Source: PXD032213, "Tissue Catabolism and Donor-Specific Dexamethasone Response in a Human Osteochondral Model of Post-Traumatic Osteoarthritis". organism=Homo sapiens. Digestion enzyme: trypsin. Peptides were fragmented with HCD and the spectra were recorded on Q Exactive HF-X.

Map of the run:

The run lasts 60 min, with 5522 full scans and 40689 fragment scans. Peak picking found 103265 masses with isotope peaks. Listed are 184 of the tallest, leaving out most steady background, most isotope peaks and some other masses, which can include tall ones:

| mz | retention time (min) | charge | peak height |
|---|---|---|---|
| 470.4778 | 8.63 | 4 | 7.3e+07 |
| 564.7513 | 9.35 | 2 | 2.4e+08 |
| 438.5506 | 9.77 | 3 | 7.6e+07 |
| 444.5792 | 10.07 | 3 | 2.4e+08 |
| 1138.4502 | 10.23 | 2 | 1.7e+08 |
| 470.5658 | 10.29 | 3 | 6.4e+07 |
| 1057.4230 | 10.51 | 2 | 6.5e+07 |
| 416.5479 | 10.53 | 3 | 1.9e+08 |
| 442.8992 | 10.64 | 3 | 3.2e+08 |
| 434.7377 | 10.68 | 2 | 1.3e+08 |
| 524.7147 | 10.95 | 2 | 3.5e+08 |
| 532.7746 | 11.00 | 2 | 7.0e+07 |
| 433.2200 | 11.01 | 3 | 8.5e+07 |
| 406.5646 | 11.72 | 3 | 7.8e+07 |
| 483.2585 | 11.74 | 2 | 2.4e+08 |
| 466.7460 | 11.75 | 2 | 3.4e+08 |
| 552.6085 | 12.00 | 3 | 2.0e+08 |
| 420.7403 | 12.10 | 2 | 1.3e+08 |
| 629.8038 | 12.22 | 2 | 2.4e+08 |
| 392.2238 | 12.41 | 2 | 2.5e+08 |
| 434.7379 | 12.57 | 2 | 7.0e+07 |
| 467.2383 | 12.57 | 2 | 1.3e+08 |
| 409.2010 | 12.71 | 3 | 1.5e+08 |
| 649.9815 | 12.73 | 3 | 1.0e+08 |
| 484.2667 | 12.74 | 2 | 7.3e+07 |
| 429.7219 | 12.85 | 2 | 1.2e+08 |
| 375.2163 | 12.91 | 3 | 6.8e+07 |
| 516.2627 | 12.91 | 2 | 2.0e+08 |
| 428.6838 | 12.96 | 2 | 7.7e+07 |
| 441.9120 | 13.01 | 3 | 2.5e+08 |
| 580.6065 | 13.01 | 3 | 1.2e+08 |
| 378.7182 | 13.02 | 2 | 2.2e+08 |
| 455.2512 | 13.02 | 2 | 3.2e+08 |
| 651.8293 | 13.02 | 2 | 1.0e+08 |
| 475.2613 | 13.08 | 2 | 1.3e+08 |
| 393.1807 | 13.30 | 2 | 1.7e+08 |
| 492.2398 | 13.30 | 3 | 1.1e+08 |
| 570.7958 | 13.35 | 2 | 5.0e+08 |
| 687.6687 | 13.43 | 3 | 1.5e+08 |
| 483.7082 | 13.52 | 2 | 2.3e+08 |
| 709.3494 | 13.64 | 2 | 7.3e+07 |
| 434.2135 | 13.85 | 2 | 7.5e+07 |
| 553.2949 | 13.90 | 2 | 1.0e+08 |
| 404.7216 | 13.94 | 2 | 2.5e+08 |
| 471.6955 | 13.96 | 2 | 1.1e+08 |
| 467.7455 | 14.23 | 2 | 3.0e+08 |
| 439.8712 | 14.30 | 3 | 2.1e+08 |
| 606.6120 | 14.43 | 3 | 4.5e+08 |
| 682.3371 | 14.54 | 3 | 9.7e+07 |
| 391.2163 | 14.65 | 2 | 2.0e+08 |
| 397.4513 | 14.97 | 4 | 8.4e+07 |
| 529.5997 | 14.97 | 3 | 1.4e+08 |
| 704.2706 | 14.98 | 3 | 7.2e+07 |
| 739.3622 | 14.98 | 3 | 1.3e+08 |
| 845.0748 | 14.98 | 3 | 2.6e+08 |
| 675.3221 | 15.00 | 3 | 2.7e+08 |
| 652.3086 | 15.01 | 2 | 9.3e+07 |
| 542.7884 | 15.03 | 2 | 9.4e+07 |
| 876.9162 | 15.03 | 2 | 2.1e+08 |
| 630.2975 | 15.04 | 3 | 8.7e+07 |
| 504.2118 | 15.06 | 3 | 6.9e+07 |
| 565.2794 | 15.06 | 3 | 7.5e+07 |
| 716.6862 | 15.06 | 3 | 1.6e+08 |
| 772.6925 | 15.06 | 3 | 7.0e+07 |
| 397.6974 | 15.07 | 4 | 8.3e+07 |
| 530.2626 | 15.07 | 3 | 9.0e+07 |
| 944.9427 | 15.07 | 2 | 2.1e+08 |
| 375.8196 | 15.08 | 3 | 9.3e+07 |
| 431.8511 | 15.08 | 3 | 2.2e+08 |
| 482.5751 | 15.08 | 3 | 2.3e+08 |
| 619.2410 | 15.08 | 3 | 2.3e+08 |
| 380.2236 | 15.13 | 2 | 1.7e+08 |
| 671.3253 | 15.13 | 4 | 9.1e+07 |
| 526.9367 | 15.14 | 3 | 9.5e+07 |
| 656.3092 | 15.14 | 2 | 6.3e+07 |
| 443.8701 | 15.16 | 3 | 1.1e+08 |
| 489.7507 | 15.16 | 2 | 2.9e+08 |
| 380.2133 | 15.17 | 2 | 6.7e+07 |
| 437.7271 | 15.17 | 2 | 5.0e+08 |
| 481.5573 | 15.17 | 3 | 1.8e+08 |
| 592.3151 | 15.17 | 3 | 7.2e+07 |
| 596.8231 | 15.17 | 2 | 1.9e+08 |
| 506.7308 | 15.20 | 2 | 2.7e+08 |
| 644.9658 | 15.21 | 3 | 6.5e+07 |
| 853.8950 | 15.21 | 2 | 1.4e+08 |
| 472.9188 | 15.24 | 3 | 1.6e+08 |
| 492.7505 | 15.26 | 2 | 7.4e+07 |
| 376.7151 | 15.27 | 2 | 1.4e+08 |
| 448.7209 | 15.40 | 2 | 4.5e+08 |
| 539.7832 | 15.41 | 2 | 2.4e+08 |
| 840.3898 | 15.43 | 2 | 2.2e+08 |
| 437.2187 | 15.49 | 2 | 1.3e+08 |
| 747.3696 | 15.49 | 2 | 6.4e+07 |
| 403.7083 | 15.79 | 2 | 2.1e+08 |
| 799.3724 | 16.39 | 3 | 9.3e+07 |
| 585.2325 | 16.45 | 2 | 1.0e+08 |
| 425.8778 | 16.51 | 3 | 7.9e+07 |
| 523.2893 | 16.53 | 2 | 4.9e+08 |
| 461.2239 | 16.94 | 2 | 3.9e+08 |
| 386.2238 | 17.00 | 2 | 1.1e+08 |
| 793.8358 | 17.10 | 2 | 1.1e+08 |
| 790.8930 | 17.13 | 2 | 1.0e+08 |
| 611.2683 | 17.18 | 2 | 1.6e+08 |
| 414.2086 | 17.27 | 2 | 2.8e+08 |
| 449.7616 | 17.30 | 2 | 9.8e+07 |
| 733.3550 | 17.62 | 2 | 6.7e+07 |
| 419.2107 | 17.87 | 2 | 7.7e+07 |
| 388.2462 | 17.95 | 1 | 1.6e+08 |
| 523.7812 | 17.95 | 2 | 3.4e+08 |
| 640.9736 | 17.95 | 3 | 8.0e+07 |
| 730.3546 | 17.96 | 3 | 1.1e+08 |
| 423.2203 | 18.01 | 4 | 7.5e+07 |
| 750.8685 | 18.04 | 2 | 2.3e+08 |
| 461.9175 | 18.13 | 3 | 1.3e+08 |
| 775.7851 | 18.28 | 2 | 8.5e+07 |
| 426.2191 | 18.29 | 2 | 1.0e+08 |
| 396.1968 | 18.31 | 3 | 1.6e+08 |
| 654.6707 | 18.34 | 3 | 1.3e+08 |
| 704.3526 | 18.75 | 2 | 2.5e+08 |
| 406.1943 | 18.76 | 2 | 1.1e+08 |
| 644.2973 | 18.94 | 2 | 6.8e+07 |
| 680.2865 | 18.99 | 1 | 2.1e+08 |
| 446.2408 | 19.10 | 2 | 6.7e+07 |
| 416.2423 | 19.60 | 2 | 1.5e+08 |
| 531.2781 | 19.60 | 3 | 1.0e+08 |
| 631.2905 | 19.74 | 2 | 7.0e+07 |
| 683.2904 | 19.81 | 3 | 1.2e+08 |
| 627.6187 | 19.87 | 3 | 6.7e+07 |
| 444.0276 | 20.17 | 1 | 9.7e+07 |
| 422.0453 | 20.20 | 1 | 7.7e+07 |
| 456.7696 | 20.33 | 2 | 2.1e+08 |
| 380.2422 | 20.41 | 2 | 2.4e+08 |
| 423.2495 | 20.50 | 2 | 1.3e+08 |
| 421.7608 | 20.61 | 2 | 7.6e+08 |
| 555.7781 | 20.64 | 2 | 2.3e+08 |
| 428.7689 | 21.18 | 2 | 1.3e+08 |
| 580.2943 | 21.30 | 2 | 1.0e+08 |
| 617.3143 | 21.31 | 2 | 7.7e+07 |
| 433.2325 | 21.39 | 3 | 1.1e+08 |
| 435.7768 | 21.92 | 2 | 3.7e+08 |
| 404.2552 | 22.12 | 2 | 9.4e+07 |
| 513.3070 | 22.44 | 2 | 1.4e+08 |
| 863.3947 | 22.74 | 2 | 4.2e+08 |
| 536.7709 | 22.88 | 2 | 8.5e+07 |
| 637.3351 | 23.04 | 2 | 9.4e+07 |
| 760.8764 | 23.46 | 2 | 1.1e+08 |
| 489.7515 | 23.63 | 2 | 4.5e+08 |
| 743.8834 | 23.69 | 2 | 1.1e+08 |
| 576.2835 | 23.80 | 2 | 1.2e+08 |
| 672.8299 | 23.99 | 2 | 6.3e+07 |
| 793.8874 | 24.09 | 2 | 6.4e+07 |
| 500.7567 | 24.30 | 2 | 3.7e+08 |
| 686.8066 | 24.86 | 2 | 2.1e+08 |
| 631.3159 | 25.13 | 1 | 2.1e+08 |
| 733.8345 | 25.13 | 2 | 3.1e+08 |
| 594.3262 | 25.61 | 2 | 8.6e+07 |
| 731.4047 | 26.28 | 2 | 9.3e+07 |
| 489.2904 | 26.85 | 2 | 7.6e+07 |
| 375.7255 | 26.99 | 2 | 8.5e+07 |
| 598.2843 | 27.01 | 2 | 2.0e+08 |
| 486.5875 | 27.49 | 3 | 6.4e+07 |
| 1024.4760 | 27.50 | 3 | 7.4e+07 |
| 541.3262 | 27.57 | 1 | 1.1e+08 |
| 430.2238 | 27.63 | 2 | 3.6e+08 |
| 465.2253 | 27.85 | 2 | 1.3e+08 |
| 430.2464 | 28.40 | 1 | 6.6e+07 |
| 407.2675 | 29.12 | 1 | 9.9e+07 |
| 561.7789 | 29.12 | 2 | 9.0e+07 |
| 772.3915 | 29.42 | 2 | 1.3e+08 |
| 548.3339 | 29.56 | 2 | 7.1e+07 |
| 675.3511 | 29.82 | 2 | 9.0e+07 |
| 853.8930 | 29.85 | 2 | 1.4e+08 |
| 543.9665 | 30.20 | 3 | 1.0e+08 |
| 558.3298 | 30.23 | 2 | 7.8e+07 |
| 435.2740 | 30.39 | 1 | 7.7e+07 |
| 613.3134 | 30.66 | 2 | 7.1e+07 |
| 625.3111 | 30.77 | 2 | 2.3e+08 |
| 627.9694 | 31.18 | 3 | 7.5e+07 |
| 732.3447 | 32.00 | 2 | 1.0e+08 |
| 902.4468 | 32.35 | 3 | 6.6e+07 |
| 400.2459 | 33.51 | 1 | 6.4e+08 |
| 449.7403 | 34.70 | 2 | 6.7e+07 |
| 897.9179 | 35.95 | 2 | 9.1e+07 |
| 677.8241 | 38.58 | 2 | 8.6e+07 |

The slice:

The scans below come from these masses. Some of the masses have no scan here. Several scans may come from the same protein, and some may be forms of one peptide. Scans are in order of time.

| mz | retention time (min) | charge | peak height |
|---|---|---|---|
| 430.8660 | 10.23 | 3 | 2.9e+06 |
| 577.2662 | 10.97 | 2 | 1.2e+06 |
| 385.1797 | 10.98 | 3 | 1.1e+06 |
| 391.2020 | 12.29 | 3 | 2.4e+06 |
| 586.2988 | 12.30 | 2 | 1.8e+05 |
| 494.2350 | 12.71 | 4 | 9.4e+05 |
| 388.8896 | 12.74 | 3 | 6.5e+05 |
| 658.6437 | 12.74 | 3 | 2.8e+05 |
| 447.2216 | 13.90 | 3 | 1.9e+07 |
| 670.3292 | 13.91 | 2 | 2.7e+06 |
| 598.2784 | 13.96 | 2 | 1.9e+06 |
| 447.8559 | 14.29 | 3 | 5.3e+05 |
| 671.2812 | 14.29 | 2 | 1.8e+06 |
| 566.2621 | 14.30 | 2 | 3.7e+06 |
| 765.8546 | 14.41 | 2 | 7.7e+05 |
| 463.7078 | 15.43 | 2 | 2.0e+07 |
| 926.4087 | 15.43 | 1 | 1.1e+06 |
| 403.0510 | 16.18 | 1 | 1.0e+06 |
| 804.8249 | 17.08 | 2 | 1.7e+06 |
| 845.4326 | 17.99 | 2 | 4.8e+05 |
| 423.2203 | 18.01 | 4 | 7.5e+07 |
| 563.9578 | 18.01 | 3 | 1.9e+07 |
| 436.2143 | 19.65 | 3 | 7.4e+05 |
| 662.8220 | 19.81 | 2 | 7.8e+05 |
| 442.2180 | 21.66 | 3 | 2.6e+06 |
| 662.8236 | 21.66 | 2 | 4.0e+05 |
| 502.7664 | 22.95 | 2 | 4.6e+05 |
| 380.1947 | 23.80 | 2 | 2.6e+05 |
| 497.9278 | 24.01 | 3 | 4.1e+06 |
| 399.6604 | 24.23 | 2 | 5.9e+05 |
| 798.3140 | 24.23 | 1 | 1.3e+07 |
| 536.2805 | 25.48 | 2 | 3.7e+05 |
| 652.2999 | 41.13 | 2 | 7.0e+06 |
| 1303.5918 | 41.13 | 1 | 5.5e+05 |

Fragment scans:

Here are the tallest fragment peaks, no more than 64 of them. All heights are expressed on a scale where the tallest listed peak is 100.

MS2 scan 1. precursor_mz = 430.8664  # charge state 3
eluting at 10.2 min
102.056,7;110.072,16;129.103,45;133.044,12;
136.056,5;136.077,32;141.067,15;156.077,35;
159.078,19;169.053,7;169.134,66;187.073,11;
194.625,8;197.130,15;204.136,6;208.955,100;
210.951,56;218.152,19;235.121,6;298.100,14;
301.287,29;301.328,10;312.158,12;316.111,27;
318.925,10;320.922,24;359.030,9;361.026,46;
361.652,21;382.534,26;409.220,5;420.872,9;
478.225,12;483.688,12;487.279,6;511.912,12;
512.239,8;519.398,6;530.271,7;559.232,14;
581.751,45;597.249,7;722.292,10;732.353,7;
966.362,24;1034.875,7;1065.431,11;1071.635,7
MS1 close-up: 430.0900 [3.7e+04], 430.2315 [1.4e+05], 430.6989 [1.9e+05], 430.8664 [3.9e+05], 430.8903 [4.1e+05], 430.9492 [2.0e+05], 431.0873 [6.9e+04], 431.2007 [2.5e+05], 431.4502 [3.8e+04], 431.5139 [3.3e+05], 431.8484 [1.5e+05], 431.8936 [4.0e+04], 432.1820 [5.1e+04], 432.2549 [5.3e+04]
Annotated peaks: 156.077 y(1) +H, 316.111 y(2) +C(+57.02), 559.232 y(4) +KD, 722.292 y(5) +Y, 361.652 y(5)^2+, 966.362 y(7) +DE, 483.688 y(7)^2+, 1065.431 y(8) +V, 581.751 y(9)^2+ +P, 732.353 b(6), 298.100 y(2)-H2O, 312.158 int(PVD), 102.056 E immonium, 110.072 H immonium, 133.044 C(cam) immonium, 136.077 Y immonium
Leading candidate: KPVDEYKDC(+57.02)H, very strong, 99%
Source protein: Serotransferrin (TF, P02787)

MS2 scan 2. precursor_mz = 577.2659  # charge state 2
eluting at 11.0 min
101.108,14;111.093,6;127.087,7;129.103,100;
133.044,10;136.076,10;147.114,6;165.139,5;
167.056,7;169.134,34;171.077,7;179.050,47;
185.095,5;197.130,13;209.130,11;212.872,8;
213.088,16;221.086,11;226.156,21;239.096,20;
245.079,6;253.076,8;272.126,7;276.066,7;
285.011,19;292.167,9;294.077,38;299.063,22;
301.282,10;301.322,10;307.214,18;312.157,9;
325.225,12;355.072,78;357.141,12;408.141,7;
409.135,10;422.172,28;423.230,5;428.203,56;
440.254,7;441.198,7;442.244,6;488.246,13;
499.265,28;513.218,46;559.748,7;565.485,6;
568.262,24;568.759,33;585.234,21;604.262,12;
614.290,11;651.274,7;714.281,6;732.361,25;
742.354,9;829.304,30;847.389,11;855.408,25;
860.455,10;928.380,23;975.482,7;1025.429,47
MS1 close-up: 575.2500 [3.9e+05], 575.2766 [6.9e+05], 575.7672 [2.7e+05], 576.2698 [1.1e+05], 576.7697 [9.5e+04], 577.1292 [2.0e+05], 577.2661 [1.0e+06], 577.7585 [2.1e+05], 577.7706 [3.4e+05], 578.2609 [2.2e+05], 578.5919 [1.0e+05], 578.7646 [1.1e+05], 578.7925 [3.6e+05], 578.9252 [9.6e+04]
Against scan 1, this peptide measures about 137.06 Da lighter. The peaks in common include scan 1's b(6). Moved by the same mass: scan 1's y(2) to 179.050 (y(1) here), y(4) to 422.172 (y(3) here), y(5) to 585.234 (y(4) here), y(7) to 829.304 (y(6) here), y(8) to 928.380 (y(7) here).
Annotated peaks: 179.050 y(1) +C(+57.02), 294.077 y(2) +D, 422.172 y(3) +K, 585.234 y(4) +Y, 714.281 y(5) +E, 829.304 y(6) +D, 928.380 y(7) +V, 1025.429 y(8) +P, 513.218 y(8)^2+, 226.156 b(2) +KP, 325.225 b(3) +V, 440.254 b(4) +D, 732.361 b(6) +EY, 860.455 b(7) +K, 975.482 b(8) +D, 488.246 b(8)^2+, 276.066 y(2)-H2O, 209.130 b(2)-NH3, 307.214 b(3)-H2O, 423.230 b(4)-NH3, 101.108 a(1), 568.262 precursor-H2O^2+, 169.134 int(PV-CO), 197.130 int(PV), 245.079 int(DE), 292.167 int(YK), 312.157 int(PVD), 408.141 int(DEY), 441.198 int(PVDE), 604.262 int(PVDEY), 133.044 C(cam) immonium, 136.076 Y immonium, 568.759 precursor-H2O^2+ M+1
Leading candidate: KPVDEYKDC(+57.02), very strong, 99%
Source protein: Serotransferrin (TF, P02787)

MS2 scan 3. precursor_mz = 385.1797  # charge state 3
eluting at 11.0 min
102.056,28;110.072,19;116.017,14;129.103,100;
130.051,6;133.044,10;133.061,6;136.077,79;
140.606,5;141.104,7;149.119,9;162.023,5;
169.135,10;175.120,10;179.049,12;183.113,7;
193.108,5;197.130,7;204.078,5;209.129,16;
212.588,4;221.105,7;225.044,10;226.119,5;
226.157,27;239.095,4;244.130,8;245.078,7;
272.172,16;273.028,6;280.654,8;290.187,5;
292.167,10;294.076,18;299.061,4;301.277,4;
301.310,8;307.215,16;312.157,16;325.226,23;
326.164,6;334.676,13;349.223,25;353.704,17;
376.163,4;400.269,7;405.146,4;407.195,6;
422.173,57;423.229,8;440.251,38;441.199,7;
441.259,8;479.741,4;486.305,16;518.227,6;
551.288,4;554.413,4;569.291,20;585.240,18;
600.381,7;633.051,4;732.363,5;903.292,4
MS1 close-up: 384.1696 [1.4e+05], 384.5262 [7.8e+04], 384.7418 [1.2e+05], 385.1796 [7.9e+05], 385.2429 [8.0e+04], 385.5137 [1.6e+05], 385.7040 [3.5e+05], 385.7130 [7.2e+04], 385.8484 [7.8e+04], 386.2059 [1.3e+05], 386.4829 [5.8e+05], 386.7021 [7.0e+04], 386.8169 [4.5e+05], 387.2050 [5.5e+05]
The same neutral mass as scan 2, at another charge and at about the same time. Recurring here: scan 2's b(2), b(3), b(4), b(6), y(1), y(2), y(3) and y(4).
Annotated peaks: 179.049 y(1) +C(+57.02), 294.076 y(2) +D, 422.173 y(3) +K, 585.240 y(4) +Y, 226.157 b(2) +KP, 325.226 b(3) +V, 440.251 b(4) +D, 569.291 b(5) +E, 732.363 b(6) +Y, 405.146 y(3)-NH3, 209.129 b(2)-NH3, 307.215 b(3)-H2O, 423.229 b(4)-NH3, 551.288 b(5)-H2O, 479.741 b(8)-NH3^2+, 169.135 int(PV-CO), 197.130 int(PV), 244.130 int(KD), 245.078 int(DE), 292.167 int(YK), 312.157 int(PVD), 407.195 int(YKD), 441.199 int(PVDE), 102.056 E immonium, 133.044 C(cam) immonium, 136.077 Y immonium
Leading candidate: KPVDEYKDC(+57.02), very strong, 99%
Source protein: Serotransferrin (TF, P02787)

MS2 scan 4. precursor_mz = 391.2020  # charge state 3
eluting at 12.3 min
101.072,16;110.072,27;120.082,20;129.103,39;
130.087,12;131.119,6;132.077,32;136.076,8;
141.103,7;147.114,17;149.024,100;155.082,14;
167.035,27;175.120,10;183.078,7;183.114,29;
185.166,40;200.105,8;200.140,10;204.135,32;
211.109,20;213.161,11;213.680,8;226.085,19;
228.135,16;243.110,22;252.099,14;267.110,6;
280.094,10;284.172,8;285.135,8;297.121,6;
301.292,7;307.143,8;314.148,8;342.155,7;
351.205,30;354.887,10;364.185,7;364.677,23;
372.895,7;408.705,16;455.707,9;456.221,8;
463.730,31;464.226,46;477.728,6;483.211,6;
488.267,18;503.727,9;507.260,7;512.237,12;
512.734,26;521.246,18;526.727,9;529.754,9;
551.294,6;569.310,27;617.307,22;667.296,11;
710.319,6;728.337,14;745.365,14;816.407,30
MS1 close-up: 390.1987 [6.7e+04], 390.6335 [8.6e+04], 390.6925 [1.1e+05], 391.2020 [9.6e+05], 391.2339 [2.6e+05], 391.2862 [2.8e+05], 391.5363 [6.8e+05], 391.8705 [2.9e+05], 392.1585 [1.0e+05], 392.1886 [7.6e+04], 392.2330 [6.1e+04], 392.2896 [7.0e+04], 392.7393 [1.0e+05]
Annotated peaks: 147.114 y(1) +K, 204.135 y(2) +G, 351.205 y(3) +F, 488.267 y(4) +H, 617.307 y(5) +E, 745.365 y(6) +Q, 816.407 y(7) +A, 408.705 y(7)^2+, 529.754 y(9)^2+ +NQ, 228.135 b(2) +LN, 129.103 y(1)-H2O, 130.087 y(1)-NH3, 728.337 y(6)-NH3, 364.185 y(6)-H2O^2+, 364.677 y(6)-NH3^2+, 463.730 y(8)-H2O^2+, 464.226 y(8)-NH3^2+, 521.246 y(9)-NH3^2+, 211.109 b(2)-NH3, 667.296 b(6)-NH3, 200.140 a(2), 200.105 int(QA), 243.110 int(NQ), 267.110 int(EH), 285.135 int(HF), 314.148 int(NQA), 342.155 int(HFG), 101.072 Q immonium, 110.072 H immonium, 120.082 F immonium
Leading candidate: LNQAQEHFGK, very strong, 99%
Source protein: Serotransferrin (TF, P02787)

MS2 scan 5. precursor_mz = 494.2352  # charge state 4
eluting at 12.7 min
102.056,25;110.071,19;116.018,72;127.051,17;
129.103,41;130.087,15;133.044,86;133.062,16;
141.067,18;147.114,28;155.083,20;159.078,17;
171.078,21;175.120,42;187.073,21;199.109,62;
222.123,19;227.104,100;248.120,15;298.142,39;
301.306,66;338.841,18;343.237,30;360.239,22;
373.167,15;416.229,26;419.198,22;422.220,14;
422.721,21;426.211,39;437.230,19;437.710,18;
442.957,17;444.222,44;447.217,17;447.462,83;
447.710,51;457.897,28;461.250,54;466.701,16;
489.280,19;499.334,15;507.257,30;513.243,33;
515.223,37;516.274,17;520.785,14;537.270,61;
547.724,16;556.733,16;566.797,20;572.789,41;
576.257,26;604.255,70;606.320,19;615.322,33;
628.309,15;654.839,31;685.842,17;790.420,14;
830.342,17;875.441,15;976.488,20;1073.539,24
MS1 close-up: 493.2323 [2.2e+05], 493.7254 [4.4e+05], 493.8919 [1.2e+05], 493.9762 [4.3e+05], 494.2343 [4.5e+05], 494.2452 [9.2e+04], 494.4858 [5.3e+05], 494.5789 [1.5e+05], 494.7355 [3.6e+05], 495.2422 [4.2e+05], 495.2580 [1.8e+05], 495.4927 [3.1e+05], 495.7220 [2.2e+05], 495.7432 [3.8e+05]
Annotated peaks: 147.114 y(1) +K, 343.237 y(3) +PV, 875.441 y(7), 976.488 y(8) +T, 1073.539 y(9) +P, 537.270 y(9)^2+, 572.789 y(10)^2+ +A, 685.842 y(12)^2+ +PE, 444.222 b(4), 604.255 b(5) +C(+57.02), 830.342 b(7) +PE, 129.103 y(1)-H2O, 130.087 y(1)-NH3, 628.309 y(11)-H2O^2+, 426.211 b(4)-H2O, 416.229 a(4), 576.257 a(5), 298.142 int(PEA), 102.056 E immonium, 133.044 C(cam) immonium
Leading candidate: REGTC(+57.02)PEAPTDEC(+57.02)KPVK, very strong, 99%
Source protein: Serotransferrin (TF, P02787)

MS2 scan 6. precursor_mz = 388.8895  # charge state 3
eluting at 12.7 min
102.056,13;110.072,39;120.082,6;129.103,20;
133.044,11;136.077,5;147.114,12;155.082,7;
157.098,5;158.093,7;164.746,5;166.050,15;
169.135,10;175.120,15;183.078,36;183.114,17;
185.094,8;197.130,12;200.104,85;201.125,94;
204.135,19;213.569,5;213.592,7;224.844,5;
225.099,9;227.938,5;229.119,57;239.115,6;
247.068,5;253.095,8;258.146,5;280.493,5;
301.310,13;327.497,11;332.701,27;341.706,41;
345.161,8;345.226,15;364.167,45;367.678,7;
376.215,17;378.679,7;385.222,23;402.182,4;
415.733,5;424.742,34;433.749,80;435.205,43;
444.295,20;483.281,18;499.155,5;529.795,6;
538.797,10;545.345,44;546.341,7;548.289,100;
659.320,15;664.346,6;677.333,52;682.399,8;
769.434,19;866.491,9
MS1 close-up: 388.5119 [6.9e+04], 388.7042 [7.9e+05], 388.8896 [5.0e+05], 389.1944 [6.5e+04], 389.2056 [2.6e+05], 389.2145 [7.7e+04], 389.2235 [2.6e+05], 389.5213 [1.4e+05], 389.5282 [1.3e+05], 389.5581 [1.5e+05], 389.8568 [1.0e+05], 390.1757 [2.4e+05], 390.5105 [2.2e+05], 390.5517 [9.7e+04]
Annotated peaks: 175.120 y(1) +R, 345.226 y(3) +VA, 444.295 y(4) +V, 545.345 y(5) +T, 682.399 y(6) +H, 341.706 y(6)^2+, 769.434 y(7) +S, 385.222 y(7)^2+, 866.491 y(8) +P, 433.749 y(8)^2+, 483.281 y(9)^2+ +V, 200.104 b(2) +AQ, 158.093 y(1)-NH3, 332.701 y(6)-H2O^2+, 376.215 y(7)-H2O^2+, 424.742 y(8)-H2O^2+, 538.797 y(10)-NH3^2+, 183.078 b(2)-NH3, 157.098 int(PS-CO), 169.135 int(VP-CO), 183.114 int(TV-H2O), 185.094 int(PS), 197.130 int(VP), 201.125 int(TV), 225.099 int(SH), 239.115 int(HT), 110.072 H immonium
Leading candidate: AQVPSHTVVAR, very strong, 99%
Source protein: Serotransferrin (TF, P02787)

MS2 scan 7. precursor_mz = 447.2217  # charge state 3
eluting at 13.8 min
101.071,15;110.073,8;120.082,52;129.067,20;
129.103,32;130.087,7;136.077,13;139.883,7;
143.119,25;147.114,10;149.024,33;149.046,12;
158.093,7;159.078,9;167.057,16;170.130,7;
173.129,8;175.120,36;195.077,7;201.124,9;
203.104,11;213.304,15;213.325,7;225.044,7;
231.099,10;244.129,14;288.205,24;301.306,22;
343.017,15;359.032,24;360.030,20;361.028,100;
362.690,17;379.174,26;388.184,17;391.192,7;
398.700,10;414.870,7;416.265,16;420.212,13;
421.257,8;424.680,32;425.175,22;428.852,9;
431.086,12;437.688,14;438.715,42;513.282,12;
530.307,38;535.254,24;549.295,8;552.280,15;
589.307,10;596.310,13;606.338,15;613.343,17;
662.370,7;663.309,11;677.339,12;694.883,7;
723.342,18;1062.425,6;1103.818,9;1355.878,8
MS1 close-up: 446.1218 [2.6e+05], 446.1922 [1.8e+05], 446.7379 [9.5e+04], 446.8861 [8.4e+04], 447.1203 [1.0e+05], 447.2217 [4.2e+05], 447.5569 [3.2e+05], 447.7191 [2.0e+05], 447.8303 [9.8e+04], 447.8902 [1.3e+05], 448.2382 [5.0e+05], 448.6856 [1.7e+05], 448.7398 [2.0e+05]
Annotated peaks: 175.120 y(1) +R, 288.205 y(2) +L, 416.265 y(3) +Q, 530.307 y(4) +N, 677.339 y(5) +M(+15.99), 244.129 b(2) +KD, 388.184 b(4) +SG, 535.254 b(5) +F, 663.309 b(6) +Q, 158.093 y(1)-NH3, 513.282 y(4)-NH3, 613.343 y(5)-CH4SO, 101.071 Q immonium, 120.082 F immonium
Leading candidate: KDSGFQM(+15.99)NQLR, very strong, 99%
Source protein: Serotransferrin (TF, P02787)

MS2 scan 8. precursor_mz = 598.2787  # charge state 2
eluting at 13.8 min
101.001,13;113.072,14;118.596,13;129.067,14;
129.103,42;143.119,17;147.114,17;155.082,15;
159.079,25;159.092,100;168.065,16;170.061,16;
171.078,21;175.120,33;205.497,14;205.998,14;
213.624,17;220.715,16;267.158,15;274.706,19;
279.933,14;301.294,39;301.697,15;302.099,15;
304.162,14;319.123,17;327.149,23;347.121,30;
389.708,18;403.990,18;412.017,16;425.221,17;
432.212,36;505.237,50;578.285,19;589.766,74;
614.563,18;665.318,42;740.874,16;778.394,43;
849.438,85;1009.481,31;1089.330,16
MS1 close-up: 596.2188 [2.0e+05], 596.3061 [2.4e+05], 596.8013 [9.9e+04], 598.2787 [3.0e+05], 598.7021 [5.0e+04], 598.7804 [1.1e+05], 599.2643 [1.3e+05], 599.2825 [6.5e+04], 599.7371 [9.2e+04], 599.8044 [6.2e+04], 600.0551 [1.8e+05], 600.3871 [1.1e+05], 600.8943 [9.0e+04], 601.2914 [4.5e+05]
Annotated peaks: 175.120 y(1) +R, 304.162 y(2) +E, 578.285 y(4) +HH, 665.318 y(5) +S, 778.394 y(6) +L, 389.708 y(6)^2+, 849.438 y(7) +A, 425.221 y(7)^2+, 1009.481 y(8) +C(+57.02), 505.237 y(8)^2+, 347.121 b(2) +WC(+57.02), 319.123 a(2), 589.766 precursor-NH3^2+, 159.092 W immonium
Leading candidate: WC(+57.02)ALSHHER, very strong, 99%
Source protein: Serotransferrin (TF, P02787)

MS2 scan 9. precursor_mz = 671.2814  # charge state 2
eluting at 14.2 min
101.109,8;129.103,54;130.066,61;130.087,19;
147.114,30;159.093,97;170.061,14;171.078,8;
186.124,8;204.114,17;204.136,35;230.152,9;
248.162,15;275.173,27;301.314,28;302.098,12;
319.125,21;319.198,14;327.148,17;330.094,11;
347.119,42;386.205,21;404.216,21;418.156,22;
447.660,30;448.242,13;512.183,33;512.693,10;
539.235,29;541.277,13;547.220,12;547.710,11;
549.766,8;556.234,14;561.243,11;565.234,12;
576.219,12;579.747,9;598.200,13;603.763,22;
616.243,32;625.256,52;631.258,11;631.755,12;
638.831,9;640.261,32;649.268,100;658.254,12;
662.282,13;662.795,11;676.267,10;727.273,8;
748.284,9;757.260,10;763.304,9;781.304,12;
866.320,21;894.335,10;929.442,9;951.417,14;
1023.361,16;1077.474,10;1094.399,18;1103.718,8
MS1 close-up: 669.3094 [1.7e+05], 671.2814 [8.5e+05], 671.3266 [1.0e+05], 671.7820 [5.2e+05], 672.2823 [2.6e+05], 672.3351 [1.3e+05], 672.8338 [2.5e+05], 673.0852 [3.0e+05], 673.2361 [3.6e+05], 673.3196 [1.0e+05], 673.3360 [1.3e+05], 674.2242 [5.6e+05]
Annotated peaks: 147.114 y(1) +K, 248.162 y(2) +T, 319.198 y(3) +A, 448.242 y(4) +E, 347.119 b(2) +WC(+57.02), 418.156 b(3) +A, 757.260 b(6) +VSE(+23.96), 447.660 b(7)^2+ +H, 1023.361 b(8) +E, 512.183 b(8)^2+, 1094.399 b(9) +A, 129.103 y(1)-H2O, 130.087 y(1)-NH3, 230.152 y(2)-H2O, 319.125 a(2), 662.282 precursor-H2O^2+, 101.109 K immonium, 159.093 W immonium
Leading candidate: WC(+57.02)AVSEHEATK with an aluminium ion in place of three protons (+23.958 Da); the site is not settled, strong, 90%
Source protein: Serotransferrin (TF, P02787)

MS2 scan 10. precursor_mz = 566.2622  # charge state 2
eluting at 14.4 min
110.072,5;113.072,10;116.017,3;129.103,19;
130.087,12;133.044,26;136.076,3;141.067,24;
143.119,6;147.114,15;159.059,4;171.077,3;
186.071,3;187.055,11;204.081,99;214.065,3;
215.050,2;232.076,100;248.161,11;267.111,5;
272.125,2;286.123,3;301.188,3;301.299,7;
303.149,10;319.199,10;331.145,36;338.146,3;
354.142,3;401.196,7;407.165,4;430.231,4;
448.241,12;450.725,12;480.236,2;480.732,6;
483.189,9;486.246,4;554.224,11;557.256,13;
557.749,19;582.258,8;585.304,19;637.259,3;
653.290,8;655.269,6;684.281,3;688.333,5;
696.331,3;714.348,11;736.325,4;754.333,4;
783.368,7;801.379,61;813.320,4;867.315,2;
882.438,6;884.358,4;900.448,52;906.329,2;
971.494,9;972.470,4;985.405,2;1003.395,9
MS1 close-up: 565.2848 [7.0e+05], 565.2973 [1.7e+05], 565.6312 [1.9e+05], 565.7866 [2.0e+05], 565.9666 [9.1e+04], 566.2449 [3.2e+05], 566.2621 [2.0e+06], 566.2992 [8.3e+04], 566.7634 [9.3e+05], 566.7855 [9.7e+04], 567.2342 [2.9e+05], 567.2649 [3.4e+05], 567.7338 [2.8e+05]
Relative to scan 9, the neutral mass is about 210.04 Da lighter. The two peak together, so the shorter may have broken off the longer in the ion source. The peaks in common include scan 9's y(1), y(2), y(3) and y(4). Shifted by that mass, divided by the ion's charge: that scan's b(8) to 813.320 (b(7) here), b(8)^2+ to 407.165 (b(7)^2+ here), b(9) to 884.358 (b(8) here).
Annotated peaks: 147.114 y(1) +K, 248.161 y(2) +T, 319.199 y(3) +A, 448.241 y(4) +E, 585.304 y(5) +H, 714.348 y(6) +E, 801.379 y(7) +S, 401.196 y(7)^2+, 900.448 y(8) +V, 450.725 y(8)^2+, 971.494 y(9) +A, 486.246 y(9)^2+, 232.076 b(2) +C(+57.02)A, 331.145 b(3) +V, 684.281 b(6) +SEH, 813.320 b(7) +E, 407.165 b(7)^2+, 884.358 b(8) +A, 985.405 b(9) +T, 129.103 y(1)-H2O, 130.087 y(1)-NH3, 301.188 y(3)-H2O, 430.231 y(4)-H2O, 696.331 y(6)-H2O, 783.368 y(7)-H2O, 882.438 y(8)-H2O, 214.065 b(2)-H2O, 133.044 a(1), 204.081 a(2), 303.149 a(3), 557.256 precursor-H2O^2+, 557.749 precursor-NH3^2+, 267.111 int(EH), 338.146 int(HEA), 354.142 int(SEH), 483.189 int(SEHE), 110.072 H immonium
Leading candidate: C(+57.02)AVSEHEATK, very strong, 99%
Source protein: Serotransferrin (TF, P02787)

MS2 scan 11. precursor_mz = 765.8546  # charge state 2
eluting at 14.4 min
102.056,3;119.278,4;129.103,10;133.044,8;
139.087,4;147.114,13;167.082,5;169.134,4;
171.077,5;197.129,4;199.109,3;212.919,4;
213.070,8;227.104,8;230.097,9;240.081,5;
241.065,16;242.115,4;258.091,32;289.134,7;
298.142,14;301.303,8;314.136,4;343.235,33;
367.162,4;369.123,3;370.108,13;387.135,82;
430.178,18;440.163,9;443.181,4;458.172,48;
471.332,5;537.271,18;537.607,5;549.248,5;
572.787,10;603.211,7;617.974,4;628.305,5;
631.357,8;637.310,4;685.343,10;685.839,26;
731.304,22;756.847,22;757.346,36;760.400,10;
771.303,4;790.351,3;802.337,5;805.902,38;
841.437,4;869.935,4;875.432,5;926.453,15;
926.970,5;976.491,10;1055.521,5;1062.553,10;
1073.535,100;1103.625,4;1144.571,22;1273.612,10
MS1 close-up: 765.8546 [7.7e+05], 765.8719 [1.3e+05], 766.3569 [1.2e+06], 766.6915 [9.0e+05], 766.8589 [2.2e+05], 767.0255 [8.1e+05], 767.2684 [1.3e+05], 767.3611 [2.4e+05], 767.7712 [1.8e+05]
Compared with scan 5, the neutral mass is about 443.22 Da lighter. Shared peaks include scan 5's y(1), y(3), y(7), y(8), y(9), y(9)^2+, y(10)^2+ and y(12)^2+. Shifted by that mass: that scan's b(7) to 387.135 (b(3) here).
Annotated peaks: 147.114 y(1) +K, 343.235 y(3) +PV, 471.332 y(4) +K, 631.357 y(5) +C(+57.02), 760.400 y(6) +E, 875.432 y(7) +D, 976.491 y(8) +T, 1073.535 y(9) +P, 537.271 y(9)^2+, 1144.571 y(10) +A, 572.787 y(10)^2+, 1273.612 y(11) +E, 637.310 y(11)^2+, 685.839 y(12)^2+ +P, 258.091 b(2) +C(+57.02)P, 387.135 b(3) +E, 458.172 b(4) +A, 771.303 b(7) +PTD, 129.103 y(1)-H2O, 1055.521 y(9)-H2O, 628.305 y(11)-H2O^2+, 240.081 b(2)-H2O, 369.123 b(3)-H2O, 440.163 b(4)-H2O, 133.044 a(1), 230.097 a(2), 430.178 a(4), 756.847 precursor-H2O^2+, 757.346 precursor-NH3^2+, 169.134 int(PV-CO), 197.129 int(PV), 199.109 int(PT), 227.104 int(PE), 289.134 int(C(+57.02)K), 298.142 int(PEA), 314.136 int(PTD), 443.181 int(PTDE), 603.211 int(PTDEC(+57.02)), 731.304 int(PTDEC(+57.02)K), 102.056 E immonium
Leading candidate: C(+57.02)PEAPTDEC(+57.02)KPVK, very strong, 99%
Source protein: Serotransferrin (TF, P02787)

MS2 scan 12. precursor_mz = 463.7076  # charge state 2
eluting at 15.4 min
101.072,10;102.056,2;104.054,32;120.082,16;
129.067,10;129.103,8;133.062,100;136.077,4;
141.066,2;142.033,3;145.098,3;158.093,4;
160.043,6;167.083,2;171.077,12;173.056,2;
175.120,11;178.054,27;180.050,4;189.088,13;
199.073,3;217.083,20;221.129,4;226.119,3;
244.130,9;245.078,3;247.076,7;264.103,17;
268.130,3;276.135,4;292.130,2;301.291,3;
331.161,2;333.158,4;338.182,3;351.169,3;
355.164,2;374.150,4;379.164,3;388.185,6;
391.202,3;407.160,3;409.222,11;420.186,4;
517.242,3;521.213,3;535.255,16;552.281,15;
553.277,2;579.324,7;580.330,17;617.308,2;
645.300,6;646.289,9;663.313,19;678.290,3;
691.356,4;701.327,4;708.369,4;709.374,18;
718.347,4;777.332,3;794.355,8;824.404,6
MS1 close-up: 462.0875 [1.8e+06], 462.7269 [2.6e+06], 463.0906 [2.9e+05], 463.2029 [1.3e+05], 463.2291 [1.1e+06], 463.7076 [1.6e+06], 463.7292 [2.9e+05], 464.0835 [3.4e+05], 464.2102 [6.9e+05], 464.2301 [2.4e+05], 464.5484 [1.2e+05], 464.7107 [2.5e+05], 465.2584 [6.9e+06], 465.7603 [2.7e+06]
Relative to scan 7, this peptide measures about 413.24 Da lighter. Shared peaks include that scan's b(2), b(4), b(5) and b(6). Moved by the same mass: that scan's y(5) to 264.103 (y(2) here).
Annotated peaks: 133.062 y(1) +N, 264.103 y(2) +M, 244.130 b(2) +KD, 331.161 b(3) +S, 388.185 b(4) +G, 535.255 b(5) +F, 268.130 b(5)^2+, 663.313 b(6) +Q, 794.355 b(7) +M, 247.076 y(2)-NH3, 374.150 y(3)-H2O, 226.119 b(2)-H2O, 517.242 b(5)-H2O, 645.300 b(6)-H2O, 646.289 b(6)-NH3, 777.332 b(7)-NH3, 276.135 int(FQ), 292.130 int(SGF), 333.158 int(GFQ), 407.160 int(DSGF), 101.072 Q immonium, 104.054 M immonium, 120.082 F immonium
Leading candidate: KDSGFQMN, very strong, 99%
Source protein: Serotransferrin (TF, P02787)

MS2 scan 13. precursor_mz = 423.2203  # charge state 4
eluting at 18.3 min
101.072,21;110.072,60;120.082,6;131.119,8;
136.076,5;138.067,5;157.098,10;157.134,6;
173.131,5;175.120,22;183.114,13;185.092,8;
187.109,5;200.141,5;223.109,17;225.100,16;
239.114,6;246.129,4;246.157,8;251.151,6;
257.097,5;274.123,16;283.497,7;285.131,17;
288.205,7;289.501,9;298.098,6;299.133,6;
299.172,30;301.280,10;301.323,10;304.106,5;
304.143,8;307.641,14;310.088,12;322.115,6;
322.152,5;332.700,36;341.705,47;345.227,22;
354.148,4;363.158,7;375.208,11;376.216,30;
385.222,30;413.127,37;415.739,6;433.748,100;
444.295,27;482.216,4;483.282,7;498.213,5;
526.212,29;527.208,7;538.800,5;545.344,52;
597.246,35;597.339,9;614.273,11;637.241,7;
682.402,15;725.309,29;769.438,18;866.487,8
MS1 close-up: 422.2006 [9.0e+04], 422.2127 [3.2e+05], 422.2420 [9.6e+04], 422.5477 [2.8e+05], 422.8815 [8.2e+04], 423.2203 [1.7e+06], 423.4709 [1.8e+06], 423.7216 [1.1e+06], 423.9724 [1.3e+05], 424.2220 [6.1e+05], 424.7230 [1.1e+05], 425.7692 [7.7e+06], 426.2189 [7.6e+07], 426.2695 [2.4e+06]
Relative to scan 6, this peptide measures about 525.21 Da heavier. Recurring here: scan 6's y(5), y(6), y(6)^2+, y(7), y(7)^2+, y(8), y(8)^2+ and y(9)^2+. Moved by the same mass: scan 6's b(2) to 725.309 (b(6) here).
Annotated peaks: 175.120 y(1) +R, 246.157 y(2) +A, 345.227 y(3) +V, 444.295 y(4) +V, 545.344 y(5) +T, 682.402 y(6) +H, 341.705 y(6)^2+, 769.438 y(7) +S, 385.222 y(7)^2+, 866.487 y(8) +P, 433.748 y(8)^2+, 289.501 y(8)^3+, 483.282 y(9)^2+ +V, 413.127 b(3) +DC(+57.02)H, 526.212 b(4) +L, 597.246 b(5) +A, 725.309 b(6) +Q, 363.158 b(6)^2+, 332.700 y(6)-H2O^2+, 376.216 y(7)-H2O^2+, 538.800 y(10)-NH3^2+, 498.213 a(4), 157.098 int(PS-CO), 185.092 int(PS), 225.100 int(SH), 239.114 int(HT), 251.151 int(HL), 298.098 int(C(+57.02)H), 299.172 int(AQV), 304.143 int(PSH-H2O), 322.152 int(PSH), 101.072 Q immonium, 110.072 H immonium
Leading candidate: DC(+57.02)HLAQVPSHTVVAR, very strong, 99%
Source protein: Serotransferrin (TF, P02787)

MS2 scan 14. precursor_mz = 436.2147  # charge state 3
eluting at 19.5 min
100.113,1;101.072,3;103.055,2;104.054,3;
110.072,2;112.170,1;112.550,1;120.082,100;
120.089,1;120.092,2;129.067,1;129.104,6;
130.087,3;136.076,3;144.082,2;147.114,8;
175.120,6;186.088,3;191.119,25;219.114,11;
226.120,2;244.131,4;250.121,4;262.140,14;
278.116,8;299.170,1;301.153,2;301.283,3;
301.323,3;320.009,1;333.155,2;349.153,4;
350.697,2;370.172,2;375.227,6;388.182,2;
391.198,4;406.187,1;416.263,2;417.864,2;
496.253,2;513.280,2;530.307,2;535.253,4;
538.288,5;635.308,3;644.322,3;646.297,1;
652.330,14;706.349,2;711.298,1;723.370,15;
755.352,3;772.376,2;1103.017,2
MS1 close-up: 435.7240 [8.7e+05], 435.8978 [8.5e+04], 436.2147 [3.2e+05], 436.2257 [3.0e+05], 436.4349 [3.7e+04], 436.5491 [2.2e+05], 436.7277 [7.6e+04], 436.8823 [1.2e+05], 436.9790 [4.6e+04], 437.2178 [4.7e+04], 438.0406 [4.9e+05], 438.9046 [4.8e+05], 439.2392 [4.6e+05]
Annotated peaks: 175.120 y(1) +R, 416.263 y(3) +QL, 513.280 y(4) +N(-17.03), 644.322 y(5) +M, 772.376 y(6) +Q, 244.131 b(2) +KD, 388.182 b(4) +SG, 535.253 b(5) +F, 496.253 y(4)-NH3, 755.352 y(6)-NH3, 226.120 b(2)-H2O, 370.172 b(4)-H2O, 333.155 int(GFQ), 101.072 Q immonium, 104.054 M immonium, 120.082 F immonium
Leading candidate: KDSGFQMN(-17.03)QLR, weak, 50% / KDSGFQ(-17.03)MNQLR, very weak, 25%
The fragments leave the site open.
Source protein: Serotransferrin (TF, P02787), if the peptide is right

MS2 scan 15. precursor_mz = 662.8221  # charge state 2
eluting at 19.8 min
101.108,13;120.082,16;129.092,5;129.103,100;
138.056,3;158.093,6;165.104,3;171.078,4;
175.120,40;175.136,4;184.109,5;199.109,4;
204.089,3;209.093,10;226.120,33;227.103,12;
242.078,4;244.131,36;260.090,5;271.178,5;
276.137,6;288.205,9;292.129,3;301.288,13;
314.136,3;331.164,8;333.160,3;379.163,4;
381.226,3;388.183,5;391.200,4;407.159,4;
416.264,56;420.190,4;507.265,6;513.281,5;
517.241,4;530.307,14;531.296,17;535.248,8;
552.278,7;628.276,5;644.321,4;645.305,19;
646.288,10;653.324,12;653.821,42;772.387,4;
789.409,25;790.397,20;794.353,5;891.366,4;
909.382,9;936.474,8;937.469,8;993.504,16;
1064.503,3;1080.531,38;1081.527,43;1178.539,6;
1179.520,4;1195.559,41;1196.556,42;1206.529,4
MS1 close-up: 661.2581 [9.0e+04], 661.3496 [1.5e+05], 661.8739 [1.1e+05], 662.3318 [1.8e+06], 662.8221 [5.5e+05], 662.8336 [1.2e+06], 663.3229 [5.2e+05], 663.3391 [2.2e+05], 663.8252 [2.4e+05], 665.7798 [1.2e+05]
Compared with scan 7, the neutral mass is about 15.01 Da lighter. Recurring here: scan 7's b(2), b(4), b(5), y(1), y(2) and y(3).
Annotated peaks: 175.120 y(1) +R, 288.205 y(2) +L, 416.264 y(3) +Q, 531.296 y(4) +N(+0.98), 790.397 y(6) +QM, 937.469 y(7) +F, 1081.527 y(9) +SG, 1196.556 y(10) +D, 244.131 b(2) +KD, 331.164 b(3) +S, 388.183 b(4) +G, 535.248 b(5) +F, 794.353 b(7) +QM, 909.382 b(8) +N(+0.98), 158.093 y(1)-NH3, 271.178 y(2)-NH3, 513.281 y(4)-H2O, 1064.503 y(9)-NH3, 1178.539 y(10)-H2O, 1179.520 y(10)-NH3, 226.120 b(2)-H2O, 227.103 b(2)-NH3, 314.136 b(3)-NH3, 517.241 b(5)-H2O, 645.305 b(6)-H2O, 646.288 b(6)-NH3, 891.366 b(8)-H2O, 101.108 a(1), 653.821 precursor-H2O^2+, 242.078 int(DSG-H2O), 260.090 int(DSG), 276.137 int(FQ), 292.129 int(SGF), 333.160 int(GFQ), 407.159 int(DSGF), 420.190 int(SGFQ), 120.082 F immonium
Leading candidate: KDSGFQMN(+0.98)QLR, moderate, 75% / KDSGFQMNQLR at M+1, very weak, 20%
A deamidated peptide is hard to tell from a heavier isotope of the unmodified one.
Source protein: Serotransferrin (TF, P02787)

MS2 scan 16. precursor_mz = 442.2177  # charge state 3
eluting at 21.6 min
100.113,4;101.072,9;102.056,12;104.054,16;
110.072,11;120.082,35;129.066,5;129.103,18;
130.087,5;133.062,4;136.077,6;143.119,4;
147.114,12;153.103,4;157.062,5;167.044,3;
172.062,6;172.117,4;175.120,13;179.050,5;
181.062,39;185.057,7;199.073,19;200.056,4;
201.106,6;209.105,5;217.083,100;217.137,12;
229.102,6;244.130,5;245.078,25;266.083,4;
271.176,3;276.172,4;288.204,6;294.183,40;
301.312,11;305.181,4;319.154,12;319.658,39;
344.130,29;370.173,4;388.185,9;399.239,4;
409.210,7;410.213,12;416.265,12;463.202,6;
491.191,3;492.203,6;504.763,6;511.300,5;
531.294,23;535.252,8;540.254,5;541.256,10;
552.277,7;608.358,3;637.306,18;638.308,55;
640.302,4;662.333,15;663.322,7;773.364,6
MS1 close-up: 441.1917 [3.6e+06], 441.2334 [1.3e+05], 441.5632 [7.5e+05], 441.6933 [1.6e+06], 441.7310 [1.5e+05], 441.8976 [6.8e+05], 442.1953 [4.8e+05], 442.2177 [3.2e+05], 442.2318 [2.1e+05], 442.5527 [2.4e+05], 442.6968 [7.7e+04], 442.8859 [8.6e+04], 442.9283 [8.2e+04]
Compared with scan 7, the neutral mass is about 15.01 Da lighter. The peaks in common include that scan's b(2), b(4), b(5), b(6), y(1), y(2) and y(3). Shifted by that mass: that scan's y(5) to 662.333.
Annotated peaks: 175.120 y(1) +R, 288.204 y(2) +L, 416.265 y(3) +Q, 531.294 y(4) +N(+0.98), 662.333 y(5) +M, 541.256 y(9)^2+, 244.130 b(2) +KD, 388.185 b(4) +SG, 535.252 b(5) +F, 663.322 b(6) +Q, 271.176 y(2)-NH3, 399.239 y(3)-NH3, 773.364 y(6)-NH3, 370.173 b(4)-H2O, 101.072 Q immonium, 104.054 M immonium, 120.082 F immonium
Leading candidate: KDSGFQMN(+0.98)QLR, very strong, 99%
Source protein: Serotransferrin (TF, P02787)

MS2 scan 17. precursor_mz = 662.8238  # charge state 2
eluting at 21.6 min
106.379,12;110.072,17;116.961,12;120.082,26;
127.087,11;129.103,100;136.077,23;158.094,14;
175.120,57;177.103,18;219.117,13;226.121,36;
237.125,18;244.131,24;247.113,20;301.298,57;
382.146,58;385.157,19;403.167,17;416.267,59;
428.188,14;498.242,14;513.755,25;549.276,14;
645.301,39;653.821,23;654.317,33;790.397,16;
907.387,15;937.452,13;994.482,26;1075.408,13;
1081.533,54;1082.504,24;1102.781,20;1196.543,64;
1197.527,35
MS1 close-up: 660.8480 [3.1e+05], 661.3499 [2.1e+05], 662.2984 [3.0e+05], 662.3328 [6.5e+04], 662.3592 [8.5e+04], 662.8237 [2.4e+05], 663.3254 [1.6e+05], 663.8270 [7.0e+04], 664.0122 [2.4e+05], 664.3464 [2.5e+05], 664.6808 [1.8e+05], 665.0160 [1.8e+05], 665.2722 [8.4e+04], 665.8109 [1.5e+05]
The same neutral mass as scan 16, in a different charge state and at about the same time. The peaks in common include scan 16's b(2), y(1) and y(3).
Annotated peaks: 175.120 y(1) +R, 416.267 y(3) +QL, 790.397 y(6) +QMN(+0.98), 937.452 y(7) +F, 994.482 y(8) +G, 1196.543 y(10) +DS, 244.131 b(2) +KD, 158.094 y(1)-NH3, 226.121 b(2)-H2O, 645.301 b(6)-H2O, 653.821 precursor-H2O^2+, 654.317 precursor-NH3^2+, 120.082 F immonium
Leading candidate: KDSGFQMN(+0.98)QLR, strong, 90%
Source protein: Serotransferrin (TF, P02787)

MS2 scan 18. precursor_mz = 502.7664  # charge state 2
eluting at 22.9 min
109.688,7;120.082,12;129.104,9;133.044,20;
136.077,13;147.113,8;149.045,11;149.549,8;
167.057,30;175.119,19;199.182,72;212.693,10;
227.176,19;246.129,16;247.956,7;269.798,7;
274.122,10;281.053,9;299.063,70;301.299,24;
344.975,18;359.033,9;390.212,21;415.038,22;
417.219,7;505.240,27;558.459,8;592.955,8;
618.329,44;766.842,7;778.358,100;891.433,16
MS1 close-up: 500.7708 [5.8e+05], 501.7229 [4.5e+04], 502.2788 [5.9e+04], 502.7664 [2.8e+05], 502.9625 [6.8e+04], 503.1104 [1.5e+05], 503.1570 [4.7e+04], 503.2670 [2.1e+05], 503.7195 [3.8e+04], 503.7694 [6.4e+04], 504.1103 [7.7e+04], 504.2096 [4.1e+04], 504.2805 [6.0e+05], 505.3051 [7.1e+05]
Annotated peaks: 175.119 y(1) +R, 390.212 y(3) +NT, 505.240 y(4) +D, 618.329 y(5) +L, 778.358 y(6) +C(+57.02), 891.433 y(7) +L, 227.176 b(2) +LL, 199.182 a(2), 246.129 int(LC(+57.02)-CO), 274.122 int(LC(+57.02)), 133.044 C(cam) immonium
Leading candidate: LLC(+57.02)LDNTR, very strong, 99%
Source protein: Serotransferrin (TF, P02787)

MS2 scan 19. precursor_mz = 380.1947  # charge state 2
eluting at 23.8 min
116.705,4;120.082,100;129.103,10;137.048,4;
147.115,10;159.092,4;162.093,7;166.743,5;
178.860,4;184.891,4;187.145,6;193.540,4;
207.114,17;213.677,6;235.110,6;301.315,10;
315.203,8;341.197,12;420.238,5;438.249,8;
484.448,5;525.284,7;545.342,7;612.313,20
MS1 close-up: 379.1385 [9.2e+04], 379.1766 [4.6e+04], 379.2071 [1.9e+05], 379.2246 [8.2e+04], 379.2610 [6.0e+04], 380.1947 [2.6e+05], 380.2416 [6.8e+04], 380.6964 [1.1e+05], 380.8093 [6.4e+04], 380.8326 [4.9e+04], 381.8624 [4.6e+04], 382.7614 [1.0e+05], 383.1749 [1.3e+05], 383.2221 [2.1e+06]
Annotated peaks: 147.115 y(1) +K, 341.197 y(3) +HG, 438.249 y(4) +P, 525.284 y(5) +S, 612.313 y(6) +S, 235.110 b(2) +FS, 129.103 y(1)-H2O, 420.238 y(4)-H2O, 207.114 a(2), 120.082 F immonium
Leading candidate: FSSPHGK, very strong, 99%
Source protein: Serotransferrin (TF, P02787)

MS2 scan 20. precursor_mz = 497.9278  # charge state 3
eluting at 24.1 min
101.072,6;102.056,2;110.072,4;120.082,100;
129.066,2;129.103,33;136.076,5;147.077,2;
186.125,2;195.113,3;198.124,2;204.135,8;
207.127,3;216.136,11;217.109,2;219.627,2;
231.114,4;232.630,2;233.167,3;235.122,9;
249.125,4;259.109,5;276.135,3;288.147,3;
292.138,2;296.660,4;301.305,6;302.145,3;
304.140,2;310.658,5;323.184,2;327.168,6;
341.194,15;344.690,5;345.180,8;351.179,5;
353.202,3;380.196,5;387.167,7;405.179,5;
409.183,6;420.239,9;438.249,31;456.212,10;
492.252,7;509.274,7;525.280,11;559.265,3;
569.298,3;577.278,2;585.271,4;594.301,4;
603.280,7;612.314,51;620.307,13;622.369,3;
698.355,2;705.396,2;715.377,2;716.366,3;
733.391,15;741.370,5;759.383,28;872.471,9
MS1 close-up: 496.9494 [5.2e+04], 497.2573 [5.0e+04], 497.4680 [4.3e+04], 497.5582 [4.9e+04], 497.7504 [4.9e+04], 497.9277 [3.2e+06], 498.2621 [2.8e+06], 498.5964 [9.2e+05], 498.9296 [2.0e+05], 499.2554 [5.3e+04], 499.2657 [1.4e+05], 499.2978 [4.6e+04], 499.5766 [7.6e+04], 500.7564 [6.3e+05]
Compared with scan 19, the neutral mass is about 732.39 Da heavier. Recurring here: scan 19's y(3), y(4), y(5) and y(6).
Annotated peaks: 204.135 y(2) +GK, 341.194 y(3) +H, 438.249 y(4) +P, 219.627 y(4)^2+, 525.280 y(5) +S, 612.314 y(6) +S, 759.383 y(7) +F, 380.196 y(7)^2+, 872.471 y(8) +L, 216.136 b(2) +SK, 345.180 b(3) +E, 492.252 b(4) +F, 620.307 b(5) +Q, 310.658 b(5)^2+, 733.391 b(6) +L, 129.103 y(1)-H2O, 186.125 y(2)-H2O, 323.184 y(3)-H2O, 420.239 y(4)-H2O, 594.301 y(6)-H2O, 741.370 y(7)-H2O, 198.124 b(2)-H2O, 327.168 b(3)-H2O, 603.280 b(5)-NH3, 302.145 b(5)-NH3^2+, 715.377 b(6)-H2O, 716.366 b(6)-NH3, 705.396 a(6), 207.127 int(PH-CO), 235.122 int(PH), 276.135 int(FQ), 387.167 int(EFQ-H2O), 405.179 int(EFQ), 409.183 int(SSPH), 101.072 Q immonium, 102.056 E immonium, 110.072 H immonium, 120.082 F immonium
Leading candidate: SKEFQLFSSPHGK, very strong, 99%
Source protein: Serotransferrin (TF, P02787)

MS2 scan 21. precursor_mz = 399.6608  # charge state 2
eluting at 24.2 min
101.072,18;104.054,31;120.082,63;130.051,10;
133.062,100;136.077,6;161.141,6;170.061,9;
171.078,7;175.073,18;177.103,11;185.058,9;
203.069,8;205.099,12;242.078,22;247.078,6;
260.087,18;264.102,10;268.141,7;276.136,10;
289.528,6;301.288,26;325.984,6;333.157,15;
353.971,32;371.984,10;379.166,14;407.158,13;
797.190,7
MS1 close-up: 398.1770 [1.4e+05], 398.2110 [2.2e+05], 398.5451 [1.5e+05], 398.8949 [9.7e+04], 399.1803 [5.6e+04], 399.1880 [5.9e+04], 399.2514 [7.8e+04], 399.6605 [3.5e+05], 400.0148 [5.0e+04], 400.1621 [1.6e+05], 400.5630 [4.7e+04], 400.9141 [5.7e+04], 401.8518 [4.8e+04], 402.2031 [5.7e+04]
Against scan 12, this peptide measures about 128.09 Da lighter. The peaks in common include that scan's y(1) and y(2). Shifted by that mass: that scan's b(3) to 203.069 (b(2) here), b(4) to 260.087 (b(3) here), b(5) to 407.158 (b(4) here).
Annotated peaks: 133.062 y(1) +N, 264.102 y(2) +M, 203.069 b(2) +DS, 260.087 b(3) +G, 407.158 b(4) +F, 247.078 y(2)-NH3, 185.058 b(2)-H2O, 242.078 b(3)-H2O, 175.073 a(2), 379.166 a(4), 177.103 int(GF-CO), 205.099 int(GF), 276.136 int(FQ), 333.157 int(GFQ), 101.072 Q immonium, 104.054 M immonium, 120.082 F immonium
Leading candidate: DSGFQMN, very strong, 98%
Source protein: Serotransferrin (TF, P02787)

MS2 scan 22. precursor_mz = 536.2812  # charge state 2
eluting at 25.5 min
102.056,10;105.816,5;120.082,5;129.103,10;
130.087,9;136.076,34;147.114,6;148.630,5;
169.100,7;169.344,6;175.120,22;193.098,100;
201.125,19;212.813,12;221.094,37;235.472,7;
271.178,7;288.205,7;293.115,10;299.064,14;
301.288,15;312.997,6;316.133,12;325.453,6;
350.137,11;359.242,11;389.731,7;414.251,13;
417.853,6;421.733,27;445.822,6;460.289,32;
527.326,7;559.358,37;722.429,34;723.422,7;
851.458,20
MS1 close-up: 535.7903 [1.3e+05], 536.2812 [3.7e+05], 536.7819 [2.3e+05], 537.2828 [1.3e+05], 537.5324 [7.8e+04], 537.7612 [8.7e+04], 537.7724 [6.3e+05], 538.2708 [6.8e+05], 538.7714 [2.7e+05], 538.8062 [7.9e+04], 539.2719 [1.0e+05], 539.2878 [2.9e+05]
Annotated peaks: 175.120 y(1) +R, 288.205 y(2) +I, 359.242 y(3) +A, 460.289 y(4) +T, 559.358 y(5) +V, 722.429 y(6) +Y, 851.458 y(7) +E, 221.094 b(2) +GY, 350.137 b(3) +E, 271.178 y(2)-NH3, 193.098 a(2), 201.125 int(VT), 293.115 int(YE), 102.056 E immonium, 136.076 Y immonium
Leading candidate: GYEYVTAIR, very strong, 99%
Source protein: Serotransferrin (TF, P02787)

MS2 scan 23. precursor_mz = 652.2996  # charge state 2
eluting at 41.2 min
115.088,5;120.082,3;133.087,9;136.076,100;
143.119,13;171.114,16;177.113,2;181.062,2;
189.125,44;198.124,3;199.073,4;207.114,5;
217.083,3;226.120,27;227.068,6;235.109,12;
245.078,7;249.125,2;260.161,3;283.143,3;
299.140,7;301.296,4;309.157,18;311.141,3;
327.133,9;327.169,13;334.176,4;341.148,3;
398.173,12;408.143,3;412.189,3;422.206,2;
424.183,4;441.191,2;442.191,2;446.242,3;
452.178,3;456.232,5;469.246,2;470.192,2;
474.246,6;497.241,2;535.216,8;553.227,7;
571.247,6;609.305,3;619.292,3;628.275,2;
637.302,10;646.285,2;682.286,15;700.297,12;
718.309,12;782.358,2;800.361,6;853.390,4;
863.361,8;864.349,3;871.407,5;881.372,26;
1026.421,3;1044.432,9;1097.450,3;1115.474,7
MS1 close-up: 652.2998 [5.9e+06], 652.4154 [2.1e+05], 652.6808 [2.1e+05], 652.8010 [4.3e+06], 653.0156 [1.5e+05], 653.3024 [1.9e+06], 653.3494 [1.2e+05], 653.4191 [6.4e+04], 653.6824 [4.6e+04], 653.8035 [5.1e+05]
Annotated peaks: 189.125 y(2) +VA, 260.161 y(3) +A, 245.078 b(2) +ED, 470.192 b(4) +PQ, 718.309 b(6) +TF, 881.372 b(7) +Y, 1044.432 b(8) +Y, 1115.474 b(9) +A, 171.114 y(2)-H2O, 227.068 b(2)-H2O, 452.178 b(4)-H2O, 553.227 b(5)-H2O, 700.297 b(6)-H2O, 863.361 b(7)-H2O, 864.349 b(7)-NH3, 1026.421 b(8)-H2O, 217.083 a(2), 198.124 int(PQ-CO), 207.114 int(YA-CO), 226.120 int(PQ), 235.109 int(YA), 249.125 int(TF), 283.143 int(FY-CO), 299.140 int(YY-CO), 309.157 int(PQT-H2O), 311.141 int(FY), 327.133 int(YY), 327.169 int(PQT), 334.176 int(YAV), 341.148 int(DPQ), 398.173 int(YYA), 412.189 int(TFY), 497.241 int(YYAV), 637.302 int(PQTFY), 800.361 int(PQTFYY), 120.082 F immonium, 136.076 Y immonium
Leading candidate: EDPQTFYYAVA, very strong, 99%
Source protein: Serotransferrin (TF, P02787)

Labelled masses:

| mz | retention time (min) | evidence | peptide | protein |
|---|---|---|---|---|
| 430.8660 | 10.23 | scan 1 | KPVDEYKDC(+57.02)H | TF |
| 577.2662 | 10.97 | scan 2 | KPVDEYKDC(+57.02) | TF |
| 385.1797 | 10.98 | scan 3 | KPVDEYKDC(+57.02) | TF |
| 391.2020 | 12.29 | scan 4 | LNQAQEHFGK | TF |
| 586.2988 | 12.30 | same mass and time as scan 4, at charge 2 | LNQAQEHFGK | TF |
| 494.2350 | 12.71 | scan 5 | REGTC(+57.02)PEAPTDEC(+57.02)KPVK | TF |
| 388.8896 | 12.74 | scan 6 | AQVPSHTVVAR | TF |
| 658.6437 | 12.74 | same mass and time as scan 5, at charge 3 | REGTC(+57.02)PEAPTDEC(+57.02)KPVK | TF |
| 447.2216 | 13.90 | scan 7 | KDSGFQM(+15.99)NQLR | TF |
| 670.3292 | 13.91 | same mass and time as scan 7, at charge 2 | KDSGFQM(+15.99)NQLR | TF |
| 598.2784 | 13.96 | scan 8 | WC(+57.02)ALSHHER | TF |
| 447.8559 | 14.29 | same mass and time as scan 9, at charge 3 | WC(+57.02)AVSEHEATK + an aluminium ion in place of three protons (+23.958 Da) (site open) | TF |
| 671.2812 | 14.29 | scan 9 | WC(+57.02)AVSEHEATK + an aluminium ion in place of three protons (+23.958 Da) (site open) | TF |
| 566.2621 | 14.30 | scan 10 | C(+57.02)AVSEHEATK | TF |
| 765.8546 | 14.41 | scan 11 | C(+57.02)PEAPTDEC(+57.02)KPVK | TF |
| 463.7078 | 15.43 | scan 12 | KDSGFQMN | TF |
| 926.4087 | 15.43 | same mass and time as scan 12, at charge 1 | KDSGFQMN | TF |
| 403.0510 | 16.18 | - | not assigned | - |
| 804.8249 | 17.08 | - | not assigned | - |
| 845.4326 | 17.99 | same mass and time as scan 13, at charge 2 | DC(+57.02)HLAQVPSHTVVAR | TF |
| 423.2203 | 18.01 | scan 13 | DC(+57.02)HLAQVPSHTVVAR | TF |
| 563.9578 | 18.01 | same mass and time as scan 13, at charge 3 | DC(+57.02)HLAQVPSHTVVAR | TF |
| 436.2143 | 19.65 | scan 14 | KDSGFQMN(-17.03)QLR (only a guess) | TF, if the peptide is right |
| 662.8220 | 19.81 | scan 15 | KDSGFQMN(+0.98)QLR (uncertain) | TF |
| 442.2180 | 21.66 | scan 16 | KDSGFQMN(+0.98)QLR | TF |
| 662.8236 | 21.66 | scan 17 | KDSGFQMN(+0.98)QLR | TF |
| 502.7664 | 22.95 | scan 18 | LLC(+57.02)LDNTR | TF |
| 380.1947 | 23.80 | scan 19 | FSSPHGK | TF |
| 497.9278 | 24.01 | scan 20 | SKEFQLFSSPHGK | TF |
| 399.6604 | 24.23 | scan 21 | DSGFQMN | TF |
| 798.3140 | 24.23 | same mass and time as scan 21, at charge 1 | DSGFQMN | TF |
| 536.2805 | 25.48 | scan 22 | GYEYVTAIR | TF |
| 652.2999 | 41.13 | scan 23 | EDPQTFYYAVA | TF |
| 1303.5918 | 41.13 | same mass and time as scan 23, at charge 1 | EDPQTFYYAVA | TF |

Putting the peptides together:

- Scans 1, 2, 3, 4, 5, 6, 7, 8, 9, 10, 11, 12, 13, 15, 16, 17, 18, 19, 20, 21, 22 and 23: 18 peptides of Serotransferrin (TF, P02787). These scans cover residues 27-37, 108-118, 122-132, 244-273, 286-295, 298-310, 335-343 and 346-371 of its 698 residues. Scan 14 may belong here too.